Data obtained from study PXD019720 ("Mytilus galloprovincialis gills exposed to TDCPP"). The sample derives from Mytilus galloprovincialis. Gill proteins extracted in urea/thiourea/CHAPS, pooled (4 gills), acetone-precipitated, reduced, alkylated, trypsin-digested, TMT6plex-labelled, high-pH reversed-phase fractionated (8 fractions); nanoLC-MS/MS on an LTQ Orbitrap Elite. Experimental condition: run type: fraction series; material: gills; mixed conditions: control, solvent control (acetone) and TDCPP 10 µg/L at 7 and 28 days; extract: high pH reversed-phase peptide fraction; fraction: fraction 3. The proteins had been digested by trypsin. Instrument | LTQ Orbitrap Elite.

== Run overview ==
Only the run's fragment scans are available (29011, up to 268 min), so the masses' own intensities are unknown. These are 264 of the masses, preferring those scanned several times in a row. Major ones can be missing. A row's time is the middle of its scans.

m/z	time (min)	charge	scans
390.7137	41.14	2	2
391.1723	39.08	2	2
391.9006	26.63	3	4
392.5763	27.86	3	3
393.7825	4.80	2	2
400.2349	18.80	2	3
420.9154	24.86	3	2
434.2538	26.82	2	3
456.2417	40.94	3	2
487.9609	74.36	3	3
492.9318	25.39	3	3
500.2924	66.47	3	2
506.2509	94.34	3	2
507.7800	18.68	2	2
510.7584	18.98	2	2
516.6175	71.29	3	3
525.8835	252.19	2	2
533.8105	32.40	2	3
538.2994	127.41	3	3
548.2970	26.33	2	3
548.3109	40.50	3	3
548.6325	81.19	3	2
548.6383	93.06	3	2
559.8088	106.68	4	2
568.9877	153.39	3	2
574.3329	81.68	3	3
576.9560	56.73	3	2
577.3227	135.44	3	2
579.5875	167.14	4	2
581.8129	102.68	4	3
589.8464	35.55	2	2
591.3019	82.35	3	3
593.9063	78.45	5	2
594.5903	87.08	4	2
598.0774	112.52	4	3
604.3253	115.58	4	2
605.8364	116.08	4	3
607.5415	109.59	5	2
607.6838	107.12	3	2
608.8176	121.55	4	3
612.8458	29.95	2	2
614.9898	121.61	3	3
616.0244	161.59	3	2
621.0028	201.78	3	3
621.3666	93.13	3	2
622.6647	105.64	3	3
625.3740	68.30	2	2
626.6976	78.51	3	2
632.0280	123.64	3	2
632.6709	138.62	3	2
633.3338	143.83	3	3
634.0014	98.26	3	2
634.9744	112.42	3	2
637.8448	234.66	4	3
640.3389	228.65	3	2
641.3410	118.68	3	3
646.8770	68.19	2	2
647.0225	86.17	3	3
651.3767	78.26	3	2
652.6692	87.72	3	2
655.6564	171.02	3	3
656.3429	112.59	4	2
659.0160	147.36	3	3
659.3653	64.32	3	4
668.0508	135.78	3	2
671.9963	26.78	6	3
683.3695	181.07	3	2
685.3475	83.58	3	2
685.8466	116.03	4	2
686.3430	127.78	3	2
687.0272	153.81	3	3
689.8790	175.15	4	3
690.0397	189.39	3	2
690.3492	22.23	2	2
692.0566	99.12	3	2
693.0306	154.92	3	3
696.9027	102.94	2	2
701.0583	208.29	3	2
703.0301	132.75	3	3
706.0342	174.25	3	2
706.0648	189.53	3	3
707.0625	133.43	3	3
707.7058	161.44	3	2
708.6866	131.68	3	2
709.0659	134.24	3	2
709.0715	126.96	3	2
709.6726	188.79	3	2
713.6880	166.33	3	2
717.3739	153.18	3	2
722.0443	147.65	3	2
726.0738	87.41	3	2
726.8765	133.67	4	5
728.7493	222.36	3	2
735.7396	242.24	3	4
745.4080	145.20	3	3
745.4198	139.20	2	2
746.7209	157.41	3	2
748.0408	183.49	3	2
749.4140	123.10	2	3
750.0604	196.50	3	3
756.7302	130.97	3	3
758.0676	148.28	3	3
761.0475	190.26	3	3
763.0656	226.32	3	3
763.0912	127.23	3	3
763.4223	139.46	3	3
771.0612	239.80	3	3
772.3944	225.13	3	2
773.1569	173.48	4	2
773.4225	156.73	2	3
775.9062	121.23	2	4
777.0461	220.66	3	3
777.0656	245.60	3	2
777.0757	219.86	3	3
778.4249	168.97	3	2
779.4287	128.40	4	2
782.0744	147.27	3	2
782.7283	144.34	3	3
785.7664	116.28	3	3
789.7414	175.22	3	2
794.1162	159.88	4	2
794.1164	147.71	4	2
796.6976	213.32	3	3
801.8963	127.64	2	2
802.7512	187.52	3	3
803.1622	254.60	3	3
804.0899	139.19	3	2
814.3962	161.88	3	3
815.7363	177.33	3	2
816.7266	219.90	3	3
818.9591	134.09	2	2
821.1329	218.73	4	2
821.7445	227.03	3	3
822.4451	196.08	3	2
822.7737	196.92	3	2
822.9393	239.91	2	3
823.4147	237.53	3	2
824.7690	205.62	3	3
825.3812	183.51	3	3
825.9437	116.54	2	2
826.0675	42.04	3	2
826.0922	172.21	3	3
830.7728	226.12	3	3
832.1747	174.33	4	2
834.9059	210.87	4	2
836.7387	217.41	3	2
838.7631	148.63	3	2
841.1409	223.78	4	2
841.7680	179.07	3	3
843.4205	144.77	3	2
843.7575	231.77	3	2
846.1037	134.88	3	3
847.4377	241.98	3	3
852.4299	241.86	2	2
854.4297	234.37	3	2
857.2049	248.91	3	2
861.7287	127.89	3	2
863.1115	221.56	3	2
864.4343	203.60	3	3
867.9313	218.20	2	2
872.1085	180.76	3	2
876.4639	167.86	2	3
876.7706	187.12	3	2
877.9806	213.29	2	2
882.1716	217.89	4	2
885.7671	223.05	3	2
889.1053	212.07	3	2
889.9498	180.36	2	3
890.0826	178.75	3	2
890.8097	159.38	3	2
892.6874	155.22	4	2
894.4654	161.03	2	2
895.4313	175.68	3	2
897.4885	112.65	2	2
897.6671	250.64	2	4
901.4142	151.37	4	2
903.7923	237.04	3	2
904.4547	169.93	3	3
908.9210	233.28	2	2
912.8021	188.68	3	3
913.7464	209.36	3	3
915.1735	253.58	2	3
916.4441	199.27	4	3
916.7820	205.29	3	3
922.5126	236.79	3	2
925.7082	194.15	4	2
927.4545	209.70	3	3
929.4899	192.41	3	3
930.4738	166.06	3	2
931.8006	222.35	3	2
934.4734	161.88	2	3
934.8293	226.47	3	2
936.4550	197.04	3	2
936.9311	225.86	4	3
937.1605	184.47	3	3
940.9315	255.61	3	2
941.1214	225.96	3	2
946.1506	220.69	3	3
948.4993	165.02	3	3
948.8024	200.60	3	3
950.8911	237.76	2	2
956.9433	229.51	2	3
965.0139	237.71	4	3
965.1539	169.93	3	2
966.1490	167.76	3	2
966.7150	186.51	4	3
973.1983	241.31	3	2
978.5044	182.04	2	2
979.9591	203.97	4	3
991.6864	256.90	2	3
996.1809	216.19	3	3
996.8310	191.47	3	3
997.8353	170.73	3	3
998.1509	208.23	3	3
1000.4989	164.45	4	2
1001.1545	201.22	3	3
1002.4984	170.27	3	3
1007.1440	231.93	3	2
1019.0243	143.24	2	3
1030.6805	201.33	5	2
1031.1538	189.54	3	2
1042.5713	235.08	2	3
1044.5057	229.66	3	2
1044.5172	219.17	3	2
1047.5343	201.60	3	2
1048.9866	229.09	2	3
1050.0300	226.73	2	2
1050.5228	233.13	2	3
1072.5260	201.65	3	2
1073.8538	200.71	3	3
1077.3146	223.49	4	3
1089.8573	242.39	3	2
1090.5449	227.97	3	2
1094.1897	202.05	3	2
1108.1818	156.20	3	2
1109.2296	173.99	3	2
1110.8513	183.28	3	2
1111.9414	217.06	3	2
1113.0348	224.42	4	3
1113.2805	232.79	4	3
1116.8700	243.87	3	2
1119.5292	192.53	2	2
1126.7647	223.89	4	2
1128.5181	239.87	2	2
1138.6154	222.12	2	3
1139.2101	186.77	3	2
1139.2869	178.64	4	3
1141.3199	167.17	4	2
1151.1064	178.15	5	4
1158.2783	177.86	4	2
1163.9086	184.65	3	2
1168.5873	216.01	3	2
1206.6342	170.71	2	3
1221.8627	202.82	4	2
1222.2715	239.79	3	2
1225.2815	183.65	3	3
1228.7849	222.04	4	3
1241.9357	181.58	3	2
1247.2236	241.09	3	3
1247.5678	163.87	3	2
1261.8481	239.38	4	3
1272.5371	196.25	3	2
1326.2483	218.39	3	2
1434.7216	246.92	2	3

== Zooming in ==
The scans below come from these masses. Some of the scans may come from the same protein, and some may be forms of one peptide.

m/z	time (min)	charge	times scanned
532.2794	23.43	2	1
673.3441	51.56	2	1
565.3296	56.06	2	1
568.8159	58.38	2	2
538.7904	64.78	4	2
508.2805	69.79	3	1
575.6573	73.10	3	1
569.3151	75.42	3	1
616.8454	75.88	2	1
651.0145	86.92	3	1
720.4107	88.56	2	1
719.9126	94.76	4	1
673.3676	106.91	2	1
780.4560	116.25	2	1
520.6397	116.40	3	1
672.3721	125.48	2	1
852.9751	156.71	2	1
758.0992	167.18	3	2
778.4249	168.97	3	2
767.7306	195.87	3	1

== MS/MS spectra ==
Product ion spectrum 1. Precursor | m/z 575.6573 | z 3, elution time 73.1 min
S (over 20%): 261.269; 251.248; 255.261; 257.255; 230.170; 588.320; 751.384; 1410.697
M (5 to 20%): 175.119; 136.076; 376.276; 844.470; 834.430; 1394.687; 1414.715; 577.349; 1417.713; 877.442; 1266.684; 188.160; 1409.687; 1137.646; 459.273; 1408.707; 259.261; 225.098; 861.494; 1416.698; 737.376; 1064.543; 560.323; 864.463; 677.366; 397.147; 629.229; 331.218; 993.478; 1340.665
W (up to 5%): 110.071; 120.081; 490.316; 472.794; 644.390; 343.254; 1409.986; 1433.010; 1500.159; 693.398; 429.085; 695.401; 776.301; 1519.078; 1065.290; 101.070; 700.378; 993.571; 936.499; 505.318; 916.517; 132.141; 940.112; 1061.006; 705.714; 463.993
Likeliest peptide: (tmt)-TQEYLAEK(tmt)ER (99%)
From: H15 domain-containing protein (MGAL_10B093804, A0A8B6DHD7)
What each peak is: 101.070 -> imm Q | 136.076 -> imm Y | 175.119 -> y1 | 230.170 -> whole tag | 331.218 -> b1 | 459.273 -> b2 | 560.323 -> a3 | 588.320 -> b3 | 644.390 -> y3-NH3 | 751.384 -> b4 | 844.470 -> y5-NH3 | 861.494 -> y5 | 864.463 -> b5 | 1064.543 -> b7 | 1137.646 -> y7 | 1266.684 -> y8

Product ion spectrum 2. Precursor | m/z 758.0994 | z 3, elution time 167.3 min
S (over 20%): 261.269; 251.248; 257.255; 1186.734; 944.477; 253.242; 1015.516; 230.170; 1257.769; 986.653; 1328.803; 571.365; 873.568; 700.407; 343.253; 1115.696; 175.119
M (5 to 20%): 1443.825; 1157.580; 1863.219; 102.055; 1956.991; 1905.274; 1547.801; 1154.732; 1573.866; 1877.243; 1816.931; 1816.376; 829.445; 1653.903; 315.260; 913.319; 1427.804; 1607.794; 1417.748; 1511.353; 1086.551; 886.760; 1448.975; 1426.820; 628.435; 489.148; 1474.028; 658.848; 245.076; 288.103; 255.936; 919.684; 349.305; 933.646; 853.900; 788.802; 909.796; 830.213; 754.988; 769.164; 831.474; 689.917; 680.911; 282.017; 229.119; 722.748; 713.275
Likeliest peptide: (tmt)-LLDEEDAAAELEVIK(tmt)R (99%)
From: Myosin heavy chain (MHC, Q9U0S7)
What each peak is: 102.055 -> imm E | 175.119 -> y1 | 229.119 -> int LD | 230.170 -> whole tag | 245.076 -> int DE | 315.260 -> a1 | 343.253 -> b1 | 489.148 -> int DEED | 571.365 -> b3 | 628.435 -> y3-NH3 | 700.407 -> b4 | 829.445 -> b5 | 873.568 -> y5 | 944.477 -> b6 | 986.653 -> y6 | 1015.516 -> b7 | 1086.551 -> b8 | 1115.696 -> y7 | 1157.580 -> b9 | 1186.734 -> y8 | 1257.769 -> y9 | 1328.803 -> y10 | 1426.820 -> y11-NH3 | 1443.825 -> y11 | 1816.931 -> y14

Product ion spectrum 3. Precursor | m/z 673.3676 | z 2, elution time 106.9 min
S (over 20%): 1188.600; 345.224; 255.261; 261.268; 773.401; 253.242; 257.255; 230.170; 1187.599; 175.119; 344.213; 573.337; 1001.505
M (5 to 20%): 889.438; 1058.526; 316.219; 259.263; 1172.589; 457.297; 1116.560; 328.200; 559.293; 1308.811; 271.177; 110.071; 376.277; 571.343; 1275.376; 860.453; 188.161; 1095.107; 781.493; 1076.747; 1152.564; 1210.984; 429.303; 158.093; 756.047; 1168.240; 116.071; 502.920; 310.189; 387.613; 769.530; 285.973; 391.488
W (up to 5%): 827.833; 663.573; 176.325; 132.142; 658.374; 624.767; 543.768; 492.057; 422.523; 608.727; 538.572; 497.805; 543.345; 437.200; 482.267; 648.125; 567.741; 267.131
Likeliest peptide: (tmt)-NLNSDLDGLR (99%)
From: Myosin heavy chain (MHC, Q9U0S7)
What each peak is: 158.093 -> y1-NH3 | 175.119 -> y1 | 230.170 -> whole tag | 271.177 -> y2-NH3 | 316.219 -> a1 | 328.200 -> y3-NH3 | 344.213 -> b1 | 345.224 -> y3 | 429.303 -> a2 | 457.297 -> b2 | 543.345 -> a3 | 571.343 -> b3 | 573.337 -> y5 | 658.374 -> b4 | 773.401 -> b5 | 889.438 -> y8 | 1001.505 -> b7 | 1058.526 -> b8

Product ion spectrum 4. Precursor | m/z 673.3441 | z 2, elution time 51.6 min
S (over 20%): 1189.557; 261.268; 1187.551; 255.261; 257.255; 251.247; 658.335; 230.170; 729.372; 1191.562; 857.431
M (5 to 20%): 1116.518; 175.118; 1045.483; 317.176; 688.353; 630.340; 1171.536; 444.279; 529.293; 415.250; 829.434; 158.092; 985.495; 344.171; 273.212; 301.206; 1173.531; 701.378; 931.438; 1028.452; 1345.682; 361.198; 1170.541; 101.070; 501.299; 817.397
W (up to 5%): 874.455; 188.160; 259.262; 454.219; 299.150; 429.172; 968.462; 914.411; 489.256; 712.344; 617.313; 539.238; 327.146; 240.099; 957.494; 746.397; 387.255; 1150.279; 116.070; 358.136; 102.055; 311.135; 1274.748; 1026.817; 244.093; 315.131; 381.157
Likeliest peptide: (tmt)-ANNEAQQWR (99%)
From: Myosin heavy chain (MHC, Q9U0S7)
What each peak is: 101.070 -> imm Q | 102.055 -> imm E | 158.092 -> y1-NH3 | 175.118 -> y1 | 230.170 -> whole tag | 273.212 -> a1 | 301.206 -> b1 | 315.131 -> int NEA | 344.171 -> y2-NH3 | 358.136 -> int NNE | 361.198 -> y2 | 387.255 -> a2 | 415.250 -> b2 | 429.172 -> int NNEA | 489.256 -> y3 | 501.299 -> a3 | 529.293 -> b3 | 617.313 -> y4 | 630.340 -> a4 | 658.335 -> b4 | 688.353 -> y5 | 701.378 -> a5 | 712.344 -> b5-NH3 | 729.372 -> b5 | 817.397 -> y6 | 829.434 -> a6 | 857.431 -> b6 | 914.411 -> y7-NH3 | 931.438 -> y7 | 957.494 -> a7 | 968.462 -> b7-NH3 | 985.495 -> b7 | 1028.452 -> y8-NH3 | 1045.483 -> y8 | 1345.682 -> precursor

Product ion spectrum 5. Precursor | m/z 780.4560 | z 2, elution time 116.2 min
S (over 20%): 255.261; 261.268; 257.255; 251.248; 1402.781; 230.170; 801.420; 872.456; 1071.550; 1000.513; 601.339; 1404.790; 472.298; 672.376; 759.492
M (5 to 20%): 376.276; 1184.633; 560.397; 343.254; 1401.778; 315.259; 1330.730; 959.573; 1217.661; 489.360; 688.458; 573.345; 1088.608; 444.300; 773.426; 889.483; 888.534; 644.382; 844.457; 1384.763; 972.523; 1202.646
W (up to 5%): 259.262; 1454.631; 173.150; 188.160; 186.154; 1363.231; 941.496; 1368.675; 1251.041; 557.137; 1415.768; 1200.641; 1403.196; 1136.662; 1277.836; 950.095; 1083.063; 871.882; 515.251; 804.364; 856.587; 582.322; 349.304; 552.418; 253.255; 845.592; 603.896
Likeliest peptide: (tmt)-LEEAEAQALK(tmt) (99%)
From: Myosin heavy chain (MHC, Q9U0S7)
What each peak is: 230.170 -> whole tag | 315.259 -> a1 | 343.254 -> b1 | 376.276 -> y1 | 444.300 -> a2 | 472.298 -> b2 | 489.360 -> y2 | 560.397 -> y3 | 573.345 -> a3 | 601.339 -> b3 | 644.382 -> a4 | 672.376 -> b4 | 688.458 -> y4 | 759.492 -> y5 | 773.426 -> a5 | 801.420 -> b5 | 844.457 -> a6 | 872.456 -> b6 | 888.534 -> y6 | 959.573 -> y7 | 972.523 -> a7 | 1000.513 -> b7 | 1071.550 -> b8 | 1088.608 -> y8 | 1184.633 -> b9 | 1200.641 -> y9-NH3 | 1217.661 -> y9

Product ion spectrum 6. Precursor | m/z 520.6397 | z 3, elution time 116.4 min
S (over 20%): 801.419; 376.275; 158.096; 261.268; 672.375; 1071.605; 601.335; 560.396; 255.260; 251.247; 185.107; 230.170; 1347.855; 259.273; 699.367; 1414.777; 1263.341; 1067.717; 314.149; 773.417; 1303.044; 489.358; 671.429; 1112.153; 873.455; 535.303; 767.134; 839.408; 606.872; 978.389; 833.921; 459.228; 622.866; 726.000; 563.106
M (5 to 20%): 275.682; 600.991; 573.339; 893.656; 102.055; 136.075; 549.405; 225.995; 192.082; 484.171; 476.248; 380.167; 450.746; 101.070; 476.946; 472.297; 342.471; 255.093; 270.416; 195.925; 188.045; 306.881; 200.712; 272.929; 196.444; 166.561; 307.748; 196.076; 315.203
The same neutral mass as scan 5, in a different charge state and at about the same time. The peaks in common include scan 5's b2, b3, b4, b5, y1, y2 and y3.
Likeliest peptide: (tmt)-LEEAEAQALK(tmt) (99%)
From: Myosin heavy chain (MHC, Q9U0S7)
What each peak is: 101.070 -> imm Q | 102.055 -> imm E | 230.170 -> whole tag | 376.275 -> y1 | 472.297 -> b2 | 489.358 -> y2 | 560.396 -> y3 | 573.339 -> a3 | 601.335 -> b3 | 671.429 -> y4-NH3 | 672.375 -> b4 | 773.417 -> a5 | 801.419 -> b5

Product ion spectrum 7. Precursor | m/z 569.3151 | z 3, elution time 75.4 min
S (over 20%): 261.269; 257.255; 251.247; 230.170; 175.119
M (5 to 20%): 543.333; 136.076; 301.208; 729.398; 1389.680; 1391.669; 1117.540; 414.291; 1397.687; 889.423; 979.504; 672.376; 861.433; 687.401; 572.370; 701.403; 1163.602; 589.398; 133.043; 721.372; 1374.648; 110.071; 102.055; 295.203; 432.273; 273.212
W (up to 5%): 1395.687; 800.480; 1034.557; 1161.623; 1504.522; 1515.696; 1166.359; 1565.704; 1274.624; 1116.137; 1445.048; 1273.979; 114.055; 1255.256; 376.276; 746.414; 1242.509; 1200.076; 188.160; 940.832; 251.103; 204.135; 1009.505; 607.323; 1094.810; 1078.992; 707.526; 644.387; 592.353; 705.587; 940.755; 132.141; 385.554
Likeliest peptide: (tmt)-AIEEGC(cam)LDGK(tmt)R (99%)
From: Agmatinase (MGAL_10B027485, A0A8B6CMS6)
What each peak is: 102.055 -> imm E | 133.043 -> imm C(cam) | 175.119 -> y1 | 230.170 -> whole tag | 273.212 -> a1 | 295.203 -> y3++ | 301.208 -> b1 | 414.291 -> b2 | 543.333 -> b3 | 572.370 -> y3-NH3 | 589.398 -> y3 | 672.376 -> b4 | 687.401 -> y4-NH3 | 701.403 -> a5 | 729.398 -> b5 | 800.480 -> y5-NH3 | 861.433 -> a6 | 889.423 -> b6 | 1034.557 -> y7 | 1117.540 -> b8 | 1163.602 -> y8 | 1274.624 -> y9-H2O

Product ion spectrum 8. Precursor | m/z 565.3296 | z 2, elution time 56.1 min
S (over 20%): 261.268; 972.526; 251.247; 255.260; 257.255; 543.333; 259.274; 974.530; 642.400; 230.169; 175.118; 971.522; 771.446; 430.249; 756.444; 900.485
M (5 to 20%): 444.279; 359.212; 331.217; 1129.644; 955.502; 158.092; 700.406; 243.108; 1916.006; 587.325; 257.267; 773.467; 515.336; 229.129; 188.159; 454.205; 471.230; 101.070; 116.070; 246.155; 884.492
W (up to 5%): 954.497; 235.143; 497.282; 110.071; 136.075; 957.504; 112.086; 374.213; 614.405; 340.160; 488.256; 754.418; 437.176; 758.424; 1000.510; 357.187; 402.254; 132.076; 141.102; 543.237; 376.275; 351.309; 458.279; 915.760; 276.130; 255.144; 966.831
Likeliest peptide: (tmt)-EALVNQAR (99%)
From: NADH dehydrogenase [ubiquinone] 1 alpha subcomplex subunit 6 (MGAL_10B010679, A0A8B6BYB8)
What each peak is: 101.070 -> imm Q | 112.086 -> imm R-NH3 | 158.092 -> y1-NH3 | 175.118 -> y1 | 229.129 -> y2-NH3 | 230.169 -> whole tag | 246.155 -> y2 | 331.217 -> a1 | 357.187 -> y3-NH3 | 359.212 -> b1 | 374.213 -> y3 | 402.254 -> a2 | 430.249 -> b2 | 471.230 -> y4-NH3 | 488.256 -> y4 | 515.336 -> a3 | 543.333 -> b3 | 587.325 -> y5 | 614.405 -> a4 | 642.400 -> b4 | 700.406 -> y6 | 754.418 -> y7-NH3 | 756.444 -> b5 | 771.446 -> y7 | 1129.644 -> precursor

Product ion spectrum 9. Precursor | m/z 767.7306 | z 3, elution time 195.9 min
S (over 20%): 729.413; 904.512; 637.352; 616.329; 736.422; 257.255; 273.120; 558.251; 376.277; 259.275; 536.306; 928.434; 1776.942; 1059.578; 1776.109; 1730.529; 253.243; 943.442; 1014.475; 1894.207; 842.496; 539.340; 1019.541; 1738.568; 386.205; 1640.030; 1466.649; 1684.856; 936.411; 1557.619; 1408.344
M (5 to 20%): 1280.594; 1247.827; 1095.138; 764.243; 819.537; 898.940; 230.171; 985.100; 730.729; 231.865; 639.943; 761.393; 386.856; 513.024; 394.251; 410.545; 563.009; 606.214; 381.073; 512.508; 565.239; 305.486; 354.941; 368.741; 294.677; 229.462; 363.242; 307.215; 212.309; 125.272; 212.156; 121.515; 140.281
Likeliest peptide: (tmt)-WAELITDEVADEC(cam)YK(tmt) at M+1 (90%)
From: NADH dehydrogenase [ubiquinone] 1 alpha subcomplex subunit 6 (MGAL_10B010679, A0A8B6BYB8)
What each peak is: 230.171 -> whole tag | 376.277 -> y1 | 539.340 -> y2 | 616.329 -> b3 | 729.413 -> b4 | 761.393 -> precursor-H2O+++ | 842.496 -> b5 | 943.442 -> y5 | 1014.475 -> y6

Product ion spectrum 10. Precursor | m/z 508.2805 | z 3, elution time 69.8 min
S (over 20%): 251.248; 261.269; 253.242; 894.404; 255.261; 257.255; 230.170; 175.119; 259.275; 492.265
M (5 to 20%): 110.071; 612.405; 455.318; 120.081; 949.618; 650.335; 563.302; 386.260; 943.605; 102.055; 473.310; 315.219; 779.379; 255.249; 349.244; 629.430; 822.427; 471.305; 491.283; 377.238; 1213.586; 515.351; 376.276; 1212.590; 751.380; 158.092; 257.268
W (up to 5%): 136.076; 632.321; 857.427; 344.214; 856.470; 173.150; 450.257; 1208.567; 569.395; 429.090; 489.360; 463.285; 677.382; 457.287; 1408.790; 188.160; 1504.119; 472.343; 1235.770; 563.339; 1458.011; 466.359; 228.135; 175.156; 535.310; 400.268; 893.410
Likeliest peptide: (tmt)-FDASEDPK(tmt)R (99%)
From: Uncharacterized protein (MGAL_10B020840, A0A8B6FGP2)
What each peak is: 102.055 -> imm E | 120.081 -> imm F | 158.092 -> y1-NH3 | 175.119 -> y1 | 230.170 -> whole tag | 315.219 -> y3++ | 349.244 -> a1 | 377.238 -> b1 | 492.265 -> b2 | 515.351 -> y2-NH3 | 535.310 -> a3 | 563.302 -> b3 | 612.405 -> y3-NH3 | 629.430 -> y3 | 632.321 -> b4-H2O | 650.335 -> b4 | 751.380 -> a5 | 779.379 -> b5 | 856.470 -> y5-NH3 | 894.404 -> b6

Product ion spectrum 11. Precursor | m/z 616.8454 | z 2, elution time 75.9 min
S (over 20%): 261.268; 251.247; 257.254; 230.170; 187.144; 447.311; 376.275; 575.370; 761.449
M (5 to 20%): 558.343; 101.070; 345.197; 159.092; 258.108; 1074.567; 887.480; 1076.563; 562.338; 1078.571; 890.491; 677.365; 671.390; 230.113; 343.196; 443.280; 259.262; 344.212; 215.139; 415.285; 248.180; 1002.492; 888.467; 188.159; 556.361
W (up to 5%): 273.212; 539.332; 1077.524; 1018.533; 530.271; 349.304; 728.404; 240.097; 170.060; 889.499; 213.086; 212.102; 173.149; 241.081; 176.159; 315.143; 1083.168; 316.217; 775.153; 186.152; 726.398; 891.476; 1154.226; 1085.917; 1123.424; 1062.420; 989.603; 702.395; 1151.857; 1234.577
Likeliest peptide: TIQEWQAK(tmt) (99%)
From: Myosin heavy chain (MHC, Q9U0S7)
What each peak is: 101.070 -> imm Q | 159.092 -> imm W | 187.144 -> a2 | 215.139 -> b2 | 230.170 -> whole tag | 343.196 -> b3 | 376.275 -> y1 | 447.311 -> y2 | 558.343 -> y3-NH3 | 575.370 -> y3 | 761.449 -> y4 | 890.491 -> y5

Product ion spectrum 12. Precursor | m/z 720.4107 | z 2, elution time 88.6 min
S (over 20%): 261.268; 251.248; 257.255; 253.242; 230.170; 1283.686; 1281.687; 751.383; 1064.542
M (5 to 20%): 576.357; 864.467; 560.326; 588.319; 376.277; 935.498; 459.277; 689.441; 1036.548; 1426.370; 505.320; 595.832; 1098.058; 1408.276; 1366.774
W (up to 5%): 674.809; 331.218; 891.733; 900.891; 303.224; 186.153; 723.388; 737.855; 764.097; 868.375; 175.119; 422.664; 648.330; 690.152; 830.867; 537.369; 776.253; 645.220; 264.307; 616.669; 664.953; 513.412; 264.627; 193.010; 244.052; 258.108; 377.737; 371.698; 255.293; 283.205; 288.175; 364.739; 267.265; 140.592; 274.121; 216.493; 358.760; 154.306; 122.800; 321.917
Against scan 1, this peptide measures about 285.14 Da lighter. Shared peaks include scan 1's b1, b2, b3, b4, b5 and b7. Moved by the same mass: that scan's y5 to 576.357 (y3 here).
Likeliest peptide: (tmt)-TQEYLAEK(tmt) (99%)
From: H15 domain-containing protein (MGAL_10B093804, A0A8B6DHD7)
What each peak is: 230.170 -> whole tag | 303.224 -> a1 | 331.218 -> b1 | 376.277 -> y1 | 459.277 -> b2 | 505.320 -> y2 | 560.326 -> a3 | 576.357 -> y3 | 588.319 -> b3 | 689.441 -> y4 | 723.388 -> a4 | 751.383 -> b4 | 864.467 -> b5 | 935.498 -> b6 | 1036.548 -> a7 | 1064.542 -> b7

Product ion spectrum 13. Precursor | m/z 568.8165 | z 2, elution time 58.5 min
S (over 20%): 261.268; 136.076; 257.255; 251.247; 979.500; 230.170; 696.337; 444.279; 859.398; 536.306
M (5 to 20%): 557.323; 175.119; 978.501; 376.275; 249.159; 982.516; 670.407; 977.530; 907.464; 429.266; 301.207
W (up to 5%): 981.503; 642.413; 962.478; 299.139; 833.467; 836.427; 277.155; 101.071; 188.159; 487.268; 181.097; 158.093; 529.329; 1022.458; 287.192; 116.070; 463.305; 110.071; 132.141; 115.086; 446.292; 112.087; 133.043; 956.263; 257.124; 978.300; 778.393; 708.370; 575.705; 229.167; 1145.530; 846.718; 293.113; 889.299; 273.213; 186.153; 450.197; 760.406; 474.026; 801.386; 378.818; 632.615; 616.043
Likeliest peptide: (tmt)-AQQLYER (98%)
From: SCP domain-containing protein (MGAL_10B089594, A0A8B6ETA0)
What each peak is: 101.071 -> imm Q | 112.087 -> imm R-NH3 | 136.076 -> imm Y | 158.093 -> y1-NH3 | 175.119 -> y1 | 230.170 -> whole tag | 273.213 -> a1 | 301.207 -> b1 | 429.266 -> b2 | 450.197 -> y3-NH3 | 529.329 -> a3 | 557.323 -> b3 | 642.413 -> a4 | 670.407 -> b4 | 708.370 -> y5 | 833.467 -> b5 | 836.427 -> y6

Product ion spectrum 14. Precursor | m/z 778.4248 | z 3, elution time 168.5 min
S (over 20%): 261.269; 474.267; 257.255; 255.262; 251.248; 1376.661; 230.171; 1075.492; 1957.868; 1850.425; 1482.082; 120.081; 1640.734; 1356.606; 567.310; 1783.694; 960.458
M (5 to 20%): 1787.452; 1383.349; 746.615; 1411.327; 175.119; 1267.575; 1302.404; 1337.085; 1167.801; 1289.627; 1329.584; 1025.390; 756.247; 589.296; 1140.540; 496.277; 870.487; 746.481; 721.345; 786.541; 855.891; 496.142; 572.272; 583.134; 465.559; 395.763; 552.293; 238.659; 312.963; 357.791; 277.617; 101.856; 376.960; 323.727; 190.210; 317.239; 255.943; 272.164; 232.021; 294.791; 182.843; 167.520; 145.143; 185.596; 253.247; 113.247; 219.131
Likeliest peptide: (tmt)-QK(tmt)LESTLDELEDGLER (90%)
From: Myosin heavy chain (MHC, Q9U0S7)
What each peak is: 175.119 -> y1 | 230.171 -> whole tag | 474.267 -> y4 | 572.272 -> y5-NH3 | 589.296 -> y5 | 960.458 -> y8 | 1075.492 -> y9 | 1289.627 -> y11 | 1376.661 -> y12

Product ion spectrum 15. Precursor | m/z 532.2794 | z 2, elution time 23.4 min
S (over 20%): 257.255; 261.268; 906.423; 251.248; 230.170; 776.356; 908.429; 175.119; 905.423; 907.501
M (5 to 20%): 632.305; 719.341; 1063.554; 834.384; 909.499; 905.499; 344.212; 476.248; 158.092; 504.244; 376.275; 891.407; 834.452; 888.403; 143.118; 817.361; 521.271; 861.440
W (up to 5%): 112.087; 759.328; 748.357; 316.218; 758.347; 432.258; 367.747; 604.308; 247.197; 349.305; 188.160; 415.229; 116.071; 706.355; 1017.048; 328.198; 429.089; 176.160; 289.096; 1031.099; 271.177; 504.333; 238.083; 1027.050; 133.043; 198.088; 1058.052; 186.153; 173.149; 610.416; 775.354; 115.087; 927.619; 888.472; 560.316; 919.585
Likeliest peptide: (tmt)-NC(cam)QSGIR (90%)
From: SCP domain-containing protein (MGAL_10B089594, A0A8B6ETA0)
What each peak is: 112.087 -> imm R-NH3 | 133.043 -> imm C(cam) | 158.092 -> y1-NH3 | 175.119 -> y1 | 230.170 -> whole tag | 271.177 -> y2-NH3 | 316.218 -> a1 | 328.198 -> y3-NH3 | 344.212 -> b1 | 415.229 -> y4-NH3 | 432.258 -> y4 | 476.248 -> a2 | 504.244 -> b2 | 560.316 -> y5 | 604.308 -> a3 | 632.305 -> b3 | 719.341 -> b4 | 748.357 -> a5 | 758.347 -> b5-H2O | 759.328 -> b5-NH3 | 776.356 -> b5 | 1063.554 -> precursor

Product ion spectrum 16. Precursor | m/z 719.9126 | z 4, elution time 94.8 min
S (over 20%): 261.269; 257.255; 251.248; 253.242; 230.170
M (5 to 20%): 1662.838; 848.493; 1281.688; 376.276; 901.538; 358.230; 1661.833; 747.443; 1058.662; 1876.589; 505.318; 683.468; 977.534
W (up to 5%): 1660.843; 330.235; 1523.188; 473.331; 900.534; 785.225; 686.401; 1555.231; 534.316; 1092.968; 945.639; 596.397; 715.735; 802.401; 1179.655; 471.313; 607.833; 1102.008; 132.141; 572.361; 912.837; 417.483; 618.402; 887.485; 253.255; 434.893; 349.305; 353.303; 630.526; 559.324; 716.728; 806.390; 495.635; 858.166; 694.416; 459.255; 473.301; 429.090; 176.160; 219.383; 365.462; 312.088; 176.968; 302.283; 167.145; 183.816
Likeliest peptide: (tmt)-QLTK(tmt)EPEEEK(tmt)ETEIEK(tmt) (90%)
From: H15 domain-containing protein (MGAL_10B093804, A0A8B6DHD7)
What each peak is: 230.170 -> whole tag | 330.235 -> a1 | 358.230 -> b1 | 376.276 -> y1 | 471.313 -> b2 | 505.318 -> y2 | 572.361 -> b3 | 618.402 -> y3 | 747.443 -> y4 | 848.493 -> y5 | 977.534 -> y6 | 1058.662 -> b5

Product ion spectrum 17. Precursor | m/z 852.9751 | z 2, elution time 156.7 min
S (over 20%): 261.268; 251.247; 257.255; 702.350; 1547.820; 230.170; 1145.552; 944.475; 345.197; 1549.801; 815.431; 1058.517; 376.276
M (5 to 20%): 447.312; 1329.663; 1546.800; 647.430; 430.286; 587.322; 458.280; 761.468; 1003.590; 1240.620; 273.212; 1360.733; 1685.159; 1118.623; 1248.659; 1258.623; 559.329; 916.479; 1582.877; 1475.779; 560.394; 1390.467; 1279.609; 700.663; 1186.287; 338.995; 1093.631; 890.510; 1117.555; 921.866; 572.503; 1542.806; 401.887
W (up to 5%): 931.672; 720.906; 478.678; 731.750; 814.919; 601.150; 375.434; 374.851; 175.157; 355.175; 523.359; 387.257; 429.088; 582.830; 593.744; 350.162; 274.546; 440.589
Likeliest peptide: (tmt)-DIEDLENSLAK(tmt) (99%)
From: Myosin heavy chain (MHC, Q9U0S7)
What each peak is: 230.170 -> whole tag | 345.197 -> b1 | 376.276 -> y1 | 430.286 -> a2 | 447.312 -> y2 | 458.280 -> b2 | 559.329 -> a3 | 560.394 -> y3 | 587.322 -> b3 | 647.430 -> y4 | 702.350 -> b4 | 761.468 -> y5 | 815.431 -> b5 | 890.510 -> y6 | 916.479 -> a6 | 944.475 -> b6 | 1003.590 -> y7 | 1058.517 -> b7 | 1117.555 -> a8 | 1118.623 -> y8 | 1145.552 -> b8 | 1240.620 -> b9-H2O | 1258.623 -> b9 | 1329.663 -> b10

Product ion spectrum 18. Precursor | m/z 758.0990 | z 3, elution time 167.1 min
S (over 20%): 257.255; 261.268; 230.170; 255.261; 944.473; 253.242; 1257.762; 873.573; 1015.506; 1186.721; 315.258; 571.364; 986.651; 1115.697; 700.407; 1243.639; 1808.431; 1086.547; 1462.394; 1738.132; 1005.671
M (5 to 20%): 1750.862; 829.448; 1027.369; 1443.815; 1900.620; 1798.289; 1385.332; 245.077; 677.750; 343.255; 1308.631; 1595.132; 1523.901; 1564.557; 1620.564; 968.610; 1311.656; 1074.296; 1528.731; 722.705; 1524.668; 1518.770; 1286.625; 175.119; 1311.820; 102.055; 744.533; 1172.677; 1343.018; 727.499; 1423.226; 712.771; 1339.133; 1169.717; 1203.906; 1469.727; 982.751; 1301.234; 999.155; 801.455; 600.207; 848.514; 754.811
The same precursor as scan 2 and at about the same time. Recurring here: that scan's b8, y1, y5, y6, y7, y8, y9 and y11.
Likeliest peptide: (tmt)-LLDEEDAAAELEVIK(tmt)R (99%)
From: Myosin heavy chain (MHC, Q9U0S7)
What each peak is: 102.055 -> imm E | 175.119 -> y1 | 230.170 -> whole tag | 315.258 -> a1 | 343.255 -> b1 | 571.364 -> b3 | 700.407 -> b4 | 727.499 -> y4-NH3 | 744.533 -> y4 | 801.455 -> a5 | 829.448 -> b5 | 873.573 -> y5 | 944.473 -> b6 | 986.651 -> y6 | 1015.506 -> b7 | 1086.547 -> b8 | 1115.697 -> y7 | 1169.717 -> y8-NH3 | 1186.721 -> y8 | 1257.762 -> y9 | 1286.625 -> b10 | 1443.815 -> y11 | 1528.731 -> b12

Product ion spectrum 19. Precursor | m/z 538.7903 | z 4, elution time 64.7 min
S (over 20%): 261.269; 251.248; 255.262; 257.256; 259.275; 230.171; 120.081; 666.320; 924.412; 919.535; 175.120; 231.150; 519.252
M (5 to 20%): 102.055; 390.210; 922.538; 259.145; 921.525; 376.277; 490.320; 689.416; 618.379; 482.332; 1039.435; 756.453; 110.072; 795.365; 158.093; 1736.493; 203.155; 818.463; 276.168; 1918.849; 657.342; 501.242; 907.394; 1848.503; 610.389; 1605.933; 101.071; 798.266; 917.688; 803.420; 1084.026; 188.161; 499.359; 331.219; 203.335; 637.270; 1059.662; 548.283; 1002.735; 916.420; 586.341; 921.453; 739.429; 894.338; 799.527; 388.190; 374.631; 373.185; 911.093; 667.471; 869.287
Likeliest peptide: (tmt)-RLQEK(tmt)DEEFENTR (99%)
From: Myosin heavy chain (MHC, Q9U0S7)
What each peak is: 101.071 -> imm Q | 102.055 -> imm E | 120.081 -> imm F | 158.093 -> y1-NH3 | 175.120 -> y1 | 230.171 -> whole tag | 259.145 -> y2-NH3 | 276.168 -> y2 | 373.185 -> y3-NH3 | 390.210 -> y3 | 482.332 -> b2-NH3 | 499.359 -> b2 | 501.242 -> y4-H2O | 519.252 -> y4 | 610.389 -> b3-NH3 | 666.320 -> y5 | 739.429 -> b4-NH3 | 756.453 -> b4 | 795.365 -> y6 | 907.394 -> y7-NH3 | 924.412 -> y7 | 1039.435 -> y8

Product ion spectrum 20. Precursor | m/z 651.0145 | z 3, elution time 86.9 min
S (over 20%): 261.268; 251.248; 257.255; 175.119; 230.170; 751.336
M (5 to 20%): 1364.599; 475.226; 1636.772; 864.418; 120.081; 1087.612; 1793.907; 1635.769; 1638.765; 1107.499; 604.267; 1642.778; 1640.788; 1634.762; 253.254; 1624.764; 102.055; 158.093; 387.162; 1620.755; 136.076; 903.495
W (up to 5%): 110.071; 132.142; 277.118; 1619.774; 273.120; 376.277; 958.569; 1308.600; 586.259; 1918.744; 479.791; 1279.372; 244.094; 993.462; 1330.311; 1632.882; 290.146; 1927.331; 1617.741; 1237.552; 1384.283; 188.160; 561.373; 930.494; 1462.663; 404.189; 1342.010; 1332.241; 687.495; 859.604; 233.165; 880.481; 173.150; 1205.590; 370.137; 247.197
Likeliest peptide: (tmt)-K(tmt)GAENELFEANDR (99%)
From: Myosin heavy chain (MHC, Q9U0S7)
What each peak is: 102.055 -> imm E | 120.081 -> imm F | 158.093 -> y1-NH3 | 175.119 -> y1 | 230.170 -> whole tag | 273.120 -> y2-NH3 | 290.146 -> y2 | 387.162 -> y3-NH3 | 404.189 -> y3 | 475.226 -> y4 | 479.791 -> b5++ | 586.259 -> y5-H2O | 604.267 -> y5 | 687.495 -> a3 | 751.336 -> y6 | 864.418 -> y7 | 958.569 -> b5 | 993.462 -> y8 | 1087.612 -> b6 | 1107.499 -> y9 | 1364.599 -> y12

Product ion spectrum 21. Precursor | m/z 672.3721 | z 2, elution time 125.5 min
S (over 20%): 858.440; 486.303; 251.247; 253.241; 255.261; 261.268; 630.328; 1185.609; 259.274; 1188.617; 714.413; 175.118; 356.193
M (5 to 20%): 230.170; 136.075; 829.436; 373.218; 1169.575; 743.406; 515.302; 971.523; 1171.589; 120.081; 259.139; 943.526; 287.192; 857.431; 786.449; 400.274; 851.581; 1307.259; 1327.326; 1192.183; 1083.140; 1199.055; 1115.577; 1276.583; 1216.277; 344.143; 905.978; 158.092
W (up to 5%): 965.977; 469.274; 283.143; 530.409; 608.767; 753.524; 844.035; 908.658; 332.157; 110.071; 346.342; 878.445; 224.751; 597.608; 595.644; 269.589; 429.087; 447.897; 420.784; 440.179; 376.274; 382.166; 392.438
Likeliest peptide: (tmt)-GIDDLDLPTR (99%)
From: Uncharacterized protein (MGAL_10B020840, A0A8B6FGP2)
What each peak is: 158.092 -> y1-NH3 | 175.118 -> y1 | 230.170 -> whole tag | 259.139 -> y2-NH3 | 287.192 -> b1 | 344.143 -> int IDD | 356.193 -> y3-NH3 | 373.218 -> y3 | 400.274 -> b2 | 469.274 -> y4-NH3 | 486.303 -> y4 | 515.302 -> b3 | 630.328 -> b4 | 714.413 -> y6 | 743.406 -> b5 | 829.436 -> y7 | 858.440 -> b6 | 943.526 -> a7 | 971.523 -> b7

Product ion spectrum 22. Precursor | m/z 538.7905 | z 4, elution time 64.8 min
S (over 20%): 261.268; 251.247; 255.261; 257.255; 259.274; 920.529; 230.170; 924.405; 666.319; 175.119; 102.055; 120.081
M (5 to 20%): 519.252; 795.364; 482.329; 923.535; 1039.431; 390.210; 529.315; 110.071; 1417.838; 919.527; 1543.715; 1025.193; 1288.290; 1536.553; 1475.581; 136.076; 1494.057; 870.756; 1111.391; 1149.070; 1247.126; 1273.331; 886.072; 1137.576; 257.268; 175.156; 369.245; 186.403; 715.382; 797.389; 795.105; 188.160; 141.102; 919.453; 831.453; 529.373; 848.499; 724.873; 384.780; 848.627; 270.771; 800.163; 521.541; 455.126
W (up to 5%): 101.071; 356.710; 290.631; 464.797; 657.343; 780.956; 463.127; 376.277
The same precursor as scan 19 and at about the same time. The peaks in common include that scan's y1, y3, y4, y5, y6, y7 and y8.
Likeliest peptide: (tmt)-RLQEK(tmt)DEEFENTR (99%)
From: Myosin heavy chain (MHC, Q9U0S7)
What each peak is: 101.071 -> imm Q | 102.055 -> imm E | 120.081 -> imm F | 175.119 -> y1 | 230.170 -> whole tag | 390.210 -> y3 | 482.329 -> b2-NH3 | 519.252 -> y4 | 666.319 -> y5 | 795.364 -> y6 | 924.405 -> y7 | 1039.431 -> y8

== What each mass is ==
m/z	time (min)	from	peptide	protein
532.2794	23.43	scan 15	(tmt)-NC(cam)QSGIR	SCP domain-containing protein (A0A8B6ETA0)
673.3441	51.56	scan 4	(tmt)-ANNEAQQWR	MHC
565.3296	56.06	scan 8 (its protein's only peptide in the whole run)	(tmt)-EALVNQAR	NADH dehydrogenase [ubiquinone] 1 alpha subcomplex subunit 6 (A0A8B6BYB8) (rests on one peptide)
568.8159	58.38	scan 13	(tmt)-AQQLYER	SCP domain-containing protein (A0A8B6ETA0)
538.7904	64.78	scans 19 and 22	(tmt)-RLQEK(tmt)DEEFENTR	MHC
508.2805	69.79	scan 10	(tmt)-FDASEDPK(tmt)R	Uncharacterized protein (A0A8B6FGP2)
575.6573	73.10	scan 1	(tmt)-TQEYLAEK(tmt)ER	H15 domain-containing protein (A0A8B6DHD7)
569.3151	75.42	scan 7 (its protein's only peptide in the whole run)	(tmt)-AIEEGC(cam)LDGK(tmt)R	Agmatinase (A0A8B6CMS6) (rests on one peptide)
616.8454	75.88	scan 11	TIQEWQAK(tmt)	MHC
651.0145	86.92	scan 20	(tmt)-K(tmt)GAENELFEANDR	MHC
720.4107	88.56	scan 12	(tmt)-TQEYLAEK(tmt)	H15 domain-containing protein (A0A8B6DHD7)
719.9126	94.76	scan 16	(tmt)-QLTK(tmt)EPEEEK(tmt)ETEIEK(tmt)	H15 domain-containing protein (A0A8B6DHD7)
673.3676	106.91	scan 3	(tmt)-NLNSDLDGLR	MHC
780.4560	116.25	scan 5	(tmt)-LEEAEAQALK(tmt)	MHC
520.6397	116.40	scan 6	(tmt)-LEEAEAQALK(tmt)	MHC
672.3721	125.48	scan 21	(tmt)-GIDDLDLPTR	Uncharacterized protein (A0A8B6FGP2)
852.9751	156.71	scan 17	(tmt)-DIEDLENSLAK(tmt)	MHC
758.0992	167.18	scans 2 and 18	(tmt)-LLDEEDAAAELEVIK(tmt)R	MHC
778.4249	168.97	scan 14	(tmt)-QK(tmt)LESTLDELEDGLER	MHC
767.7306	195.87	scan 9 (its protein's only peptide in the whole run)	(tmt)-WAELITDEVADEC(cam)YK(tmt) at M+1	NADH dehydrogenase [ubiquinone] 1 alpha subcomplex subunit 6 (A0A8B6BYB8) (rests on one peptide)

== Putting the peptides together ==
- Scans 1, 12 and 16: 3 peptides of H15 domain-containing protein (MGAL_10B093804, A0A8B6DHD7). These scans cover residues 10-19 and 22-37 of its 534 residues.
- Scans 2, 3, 4, 5, 6, 11, 14, 17, 18, 19, 20 and 22: 9 peptides of Myosin heavy chain (MHC, Q9U0S7). These scans cover residues 690-705, 717-727, 789-804, 1099-1108, 1128-1136, 1216-1223, 1339-1351, 1464-1476 and 1561-1570 of its 1705 residues.
- Scans 8 and 9: 2 peptides of NADH dehydrogenase [ubiquinone] 1 alpha subcomplex subunit 6 (MGAL_10B010679, A0A8B6BYB8). These scans cover residues 76-90 and 245-252 of its 363 residues.
- Scans 10 and 21: 2 peptides of Uncharacterized protein (MGAL_10B020840, A0A8B6FGP2). These scans cover residues 103-111 and 475-484 of its 820 residues.
- Scans 13 and 15: 2 peptides of SCP domain-containing protein (MGAL_10B089594, A0A8B6ETA0). These scans cover residues 317-323 and 481-487 of its 494 residues.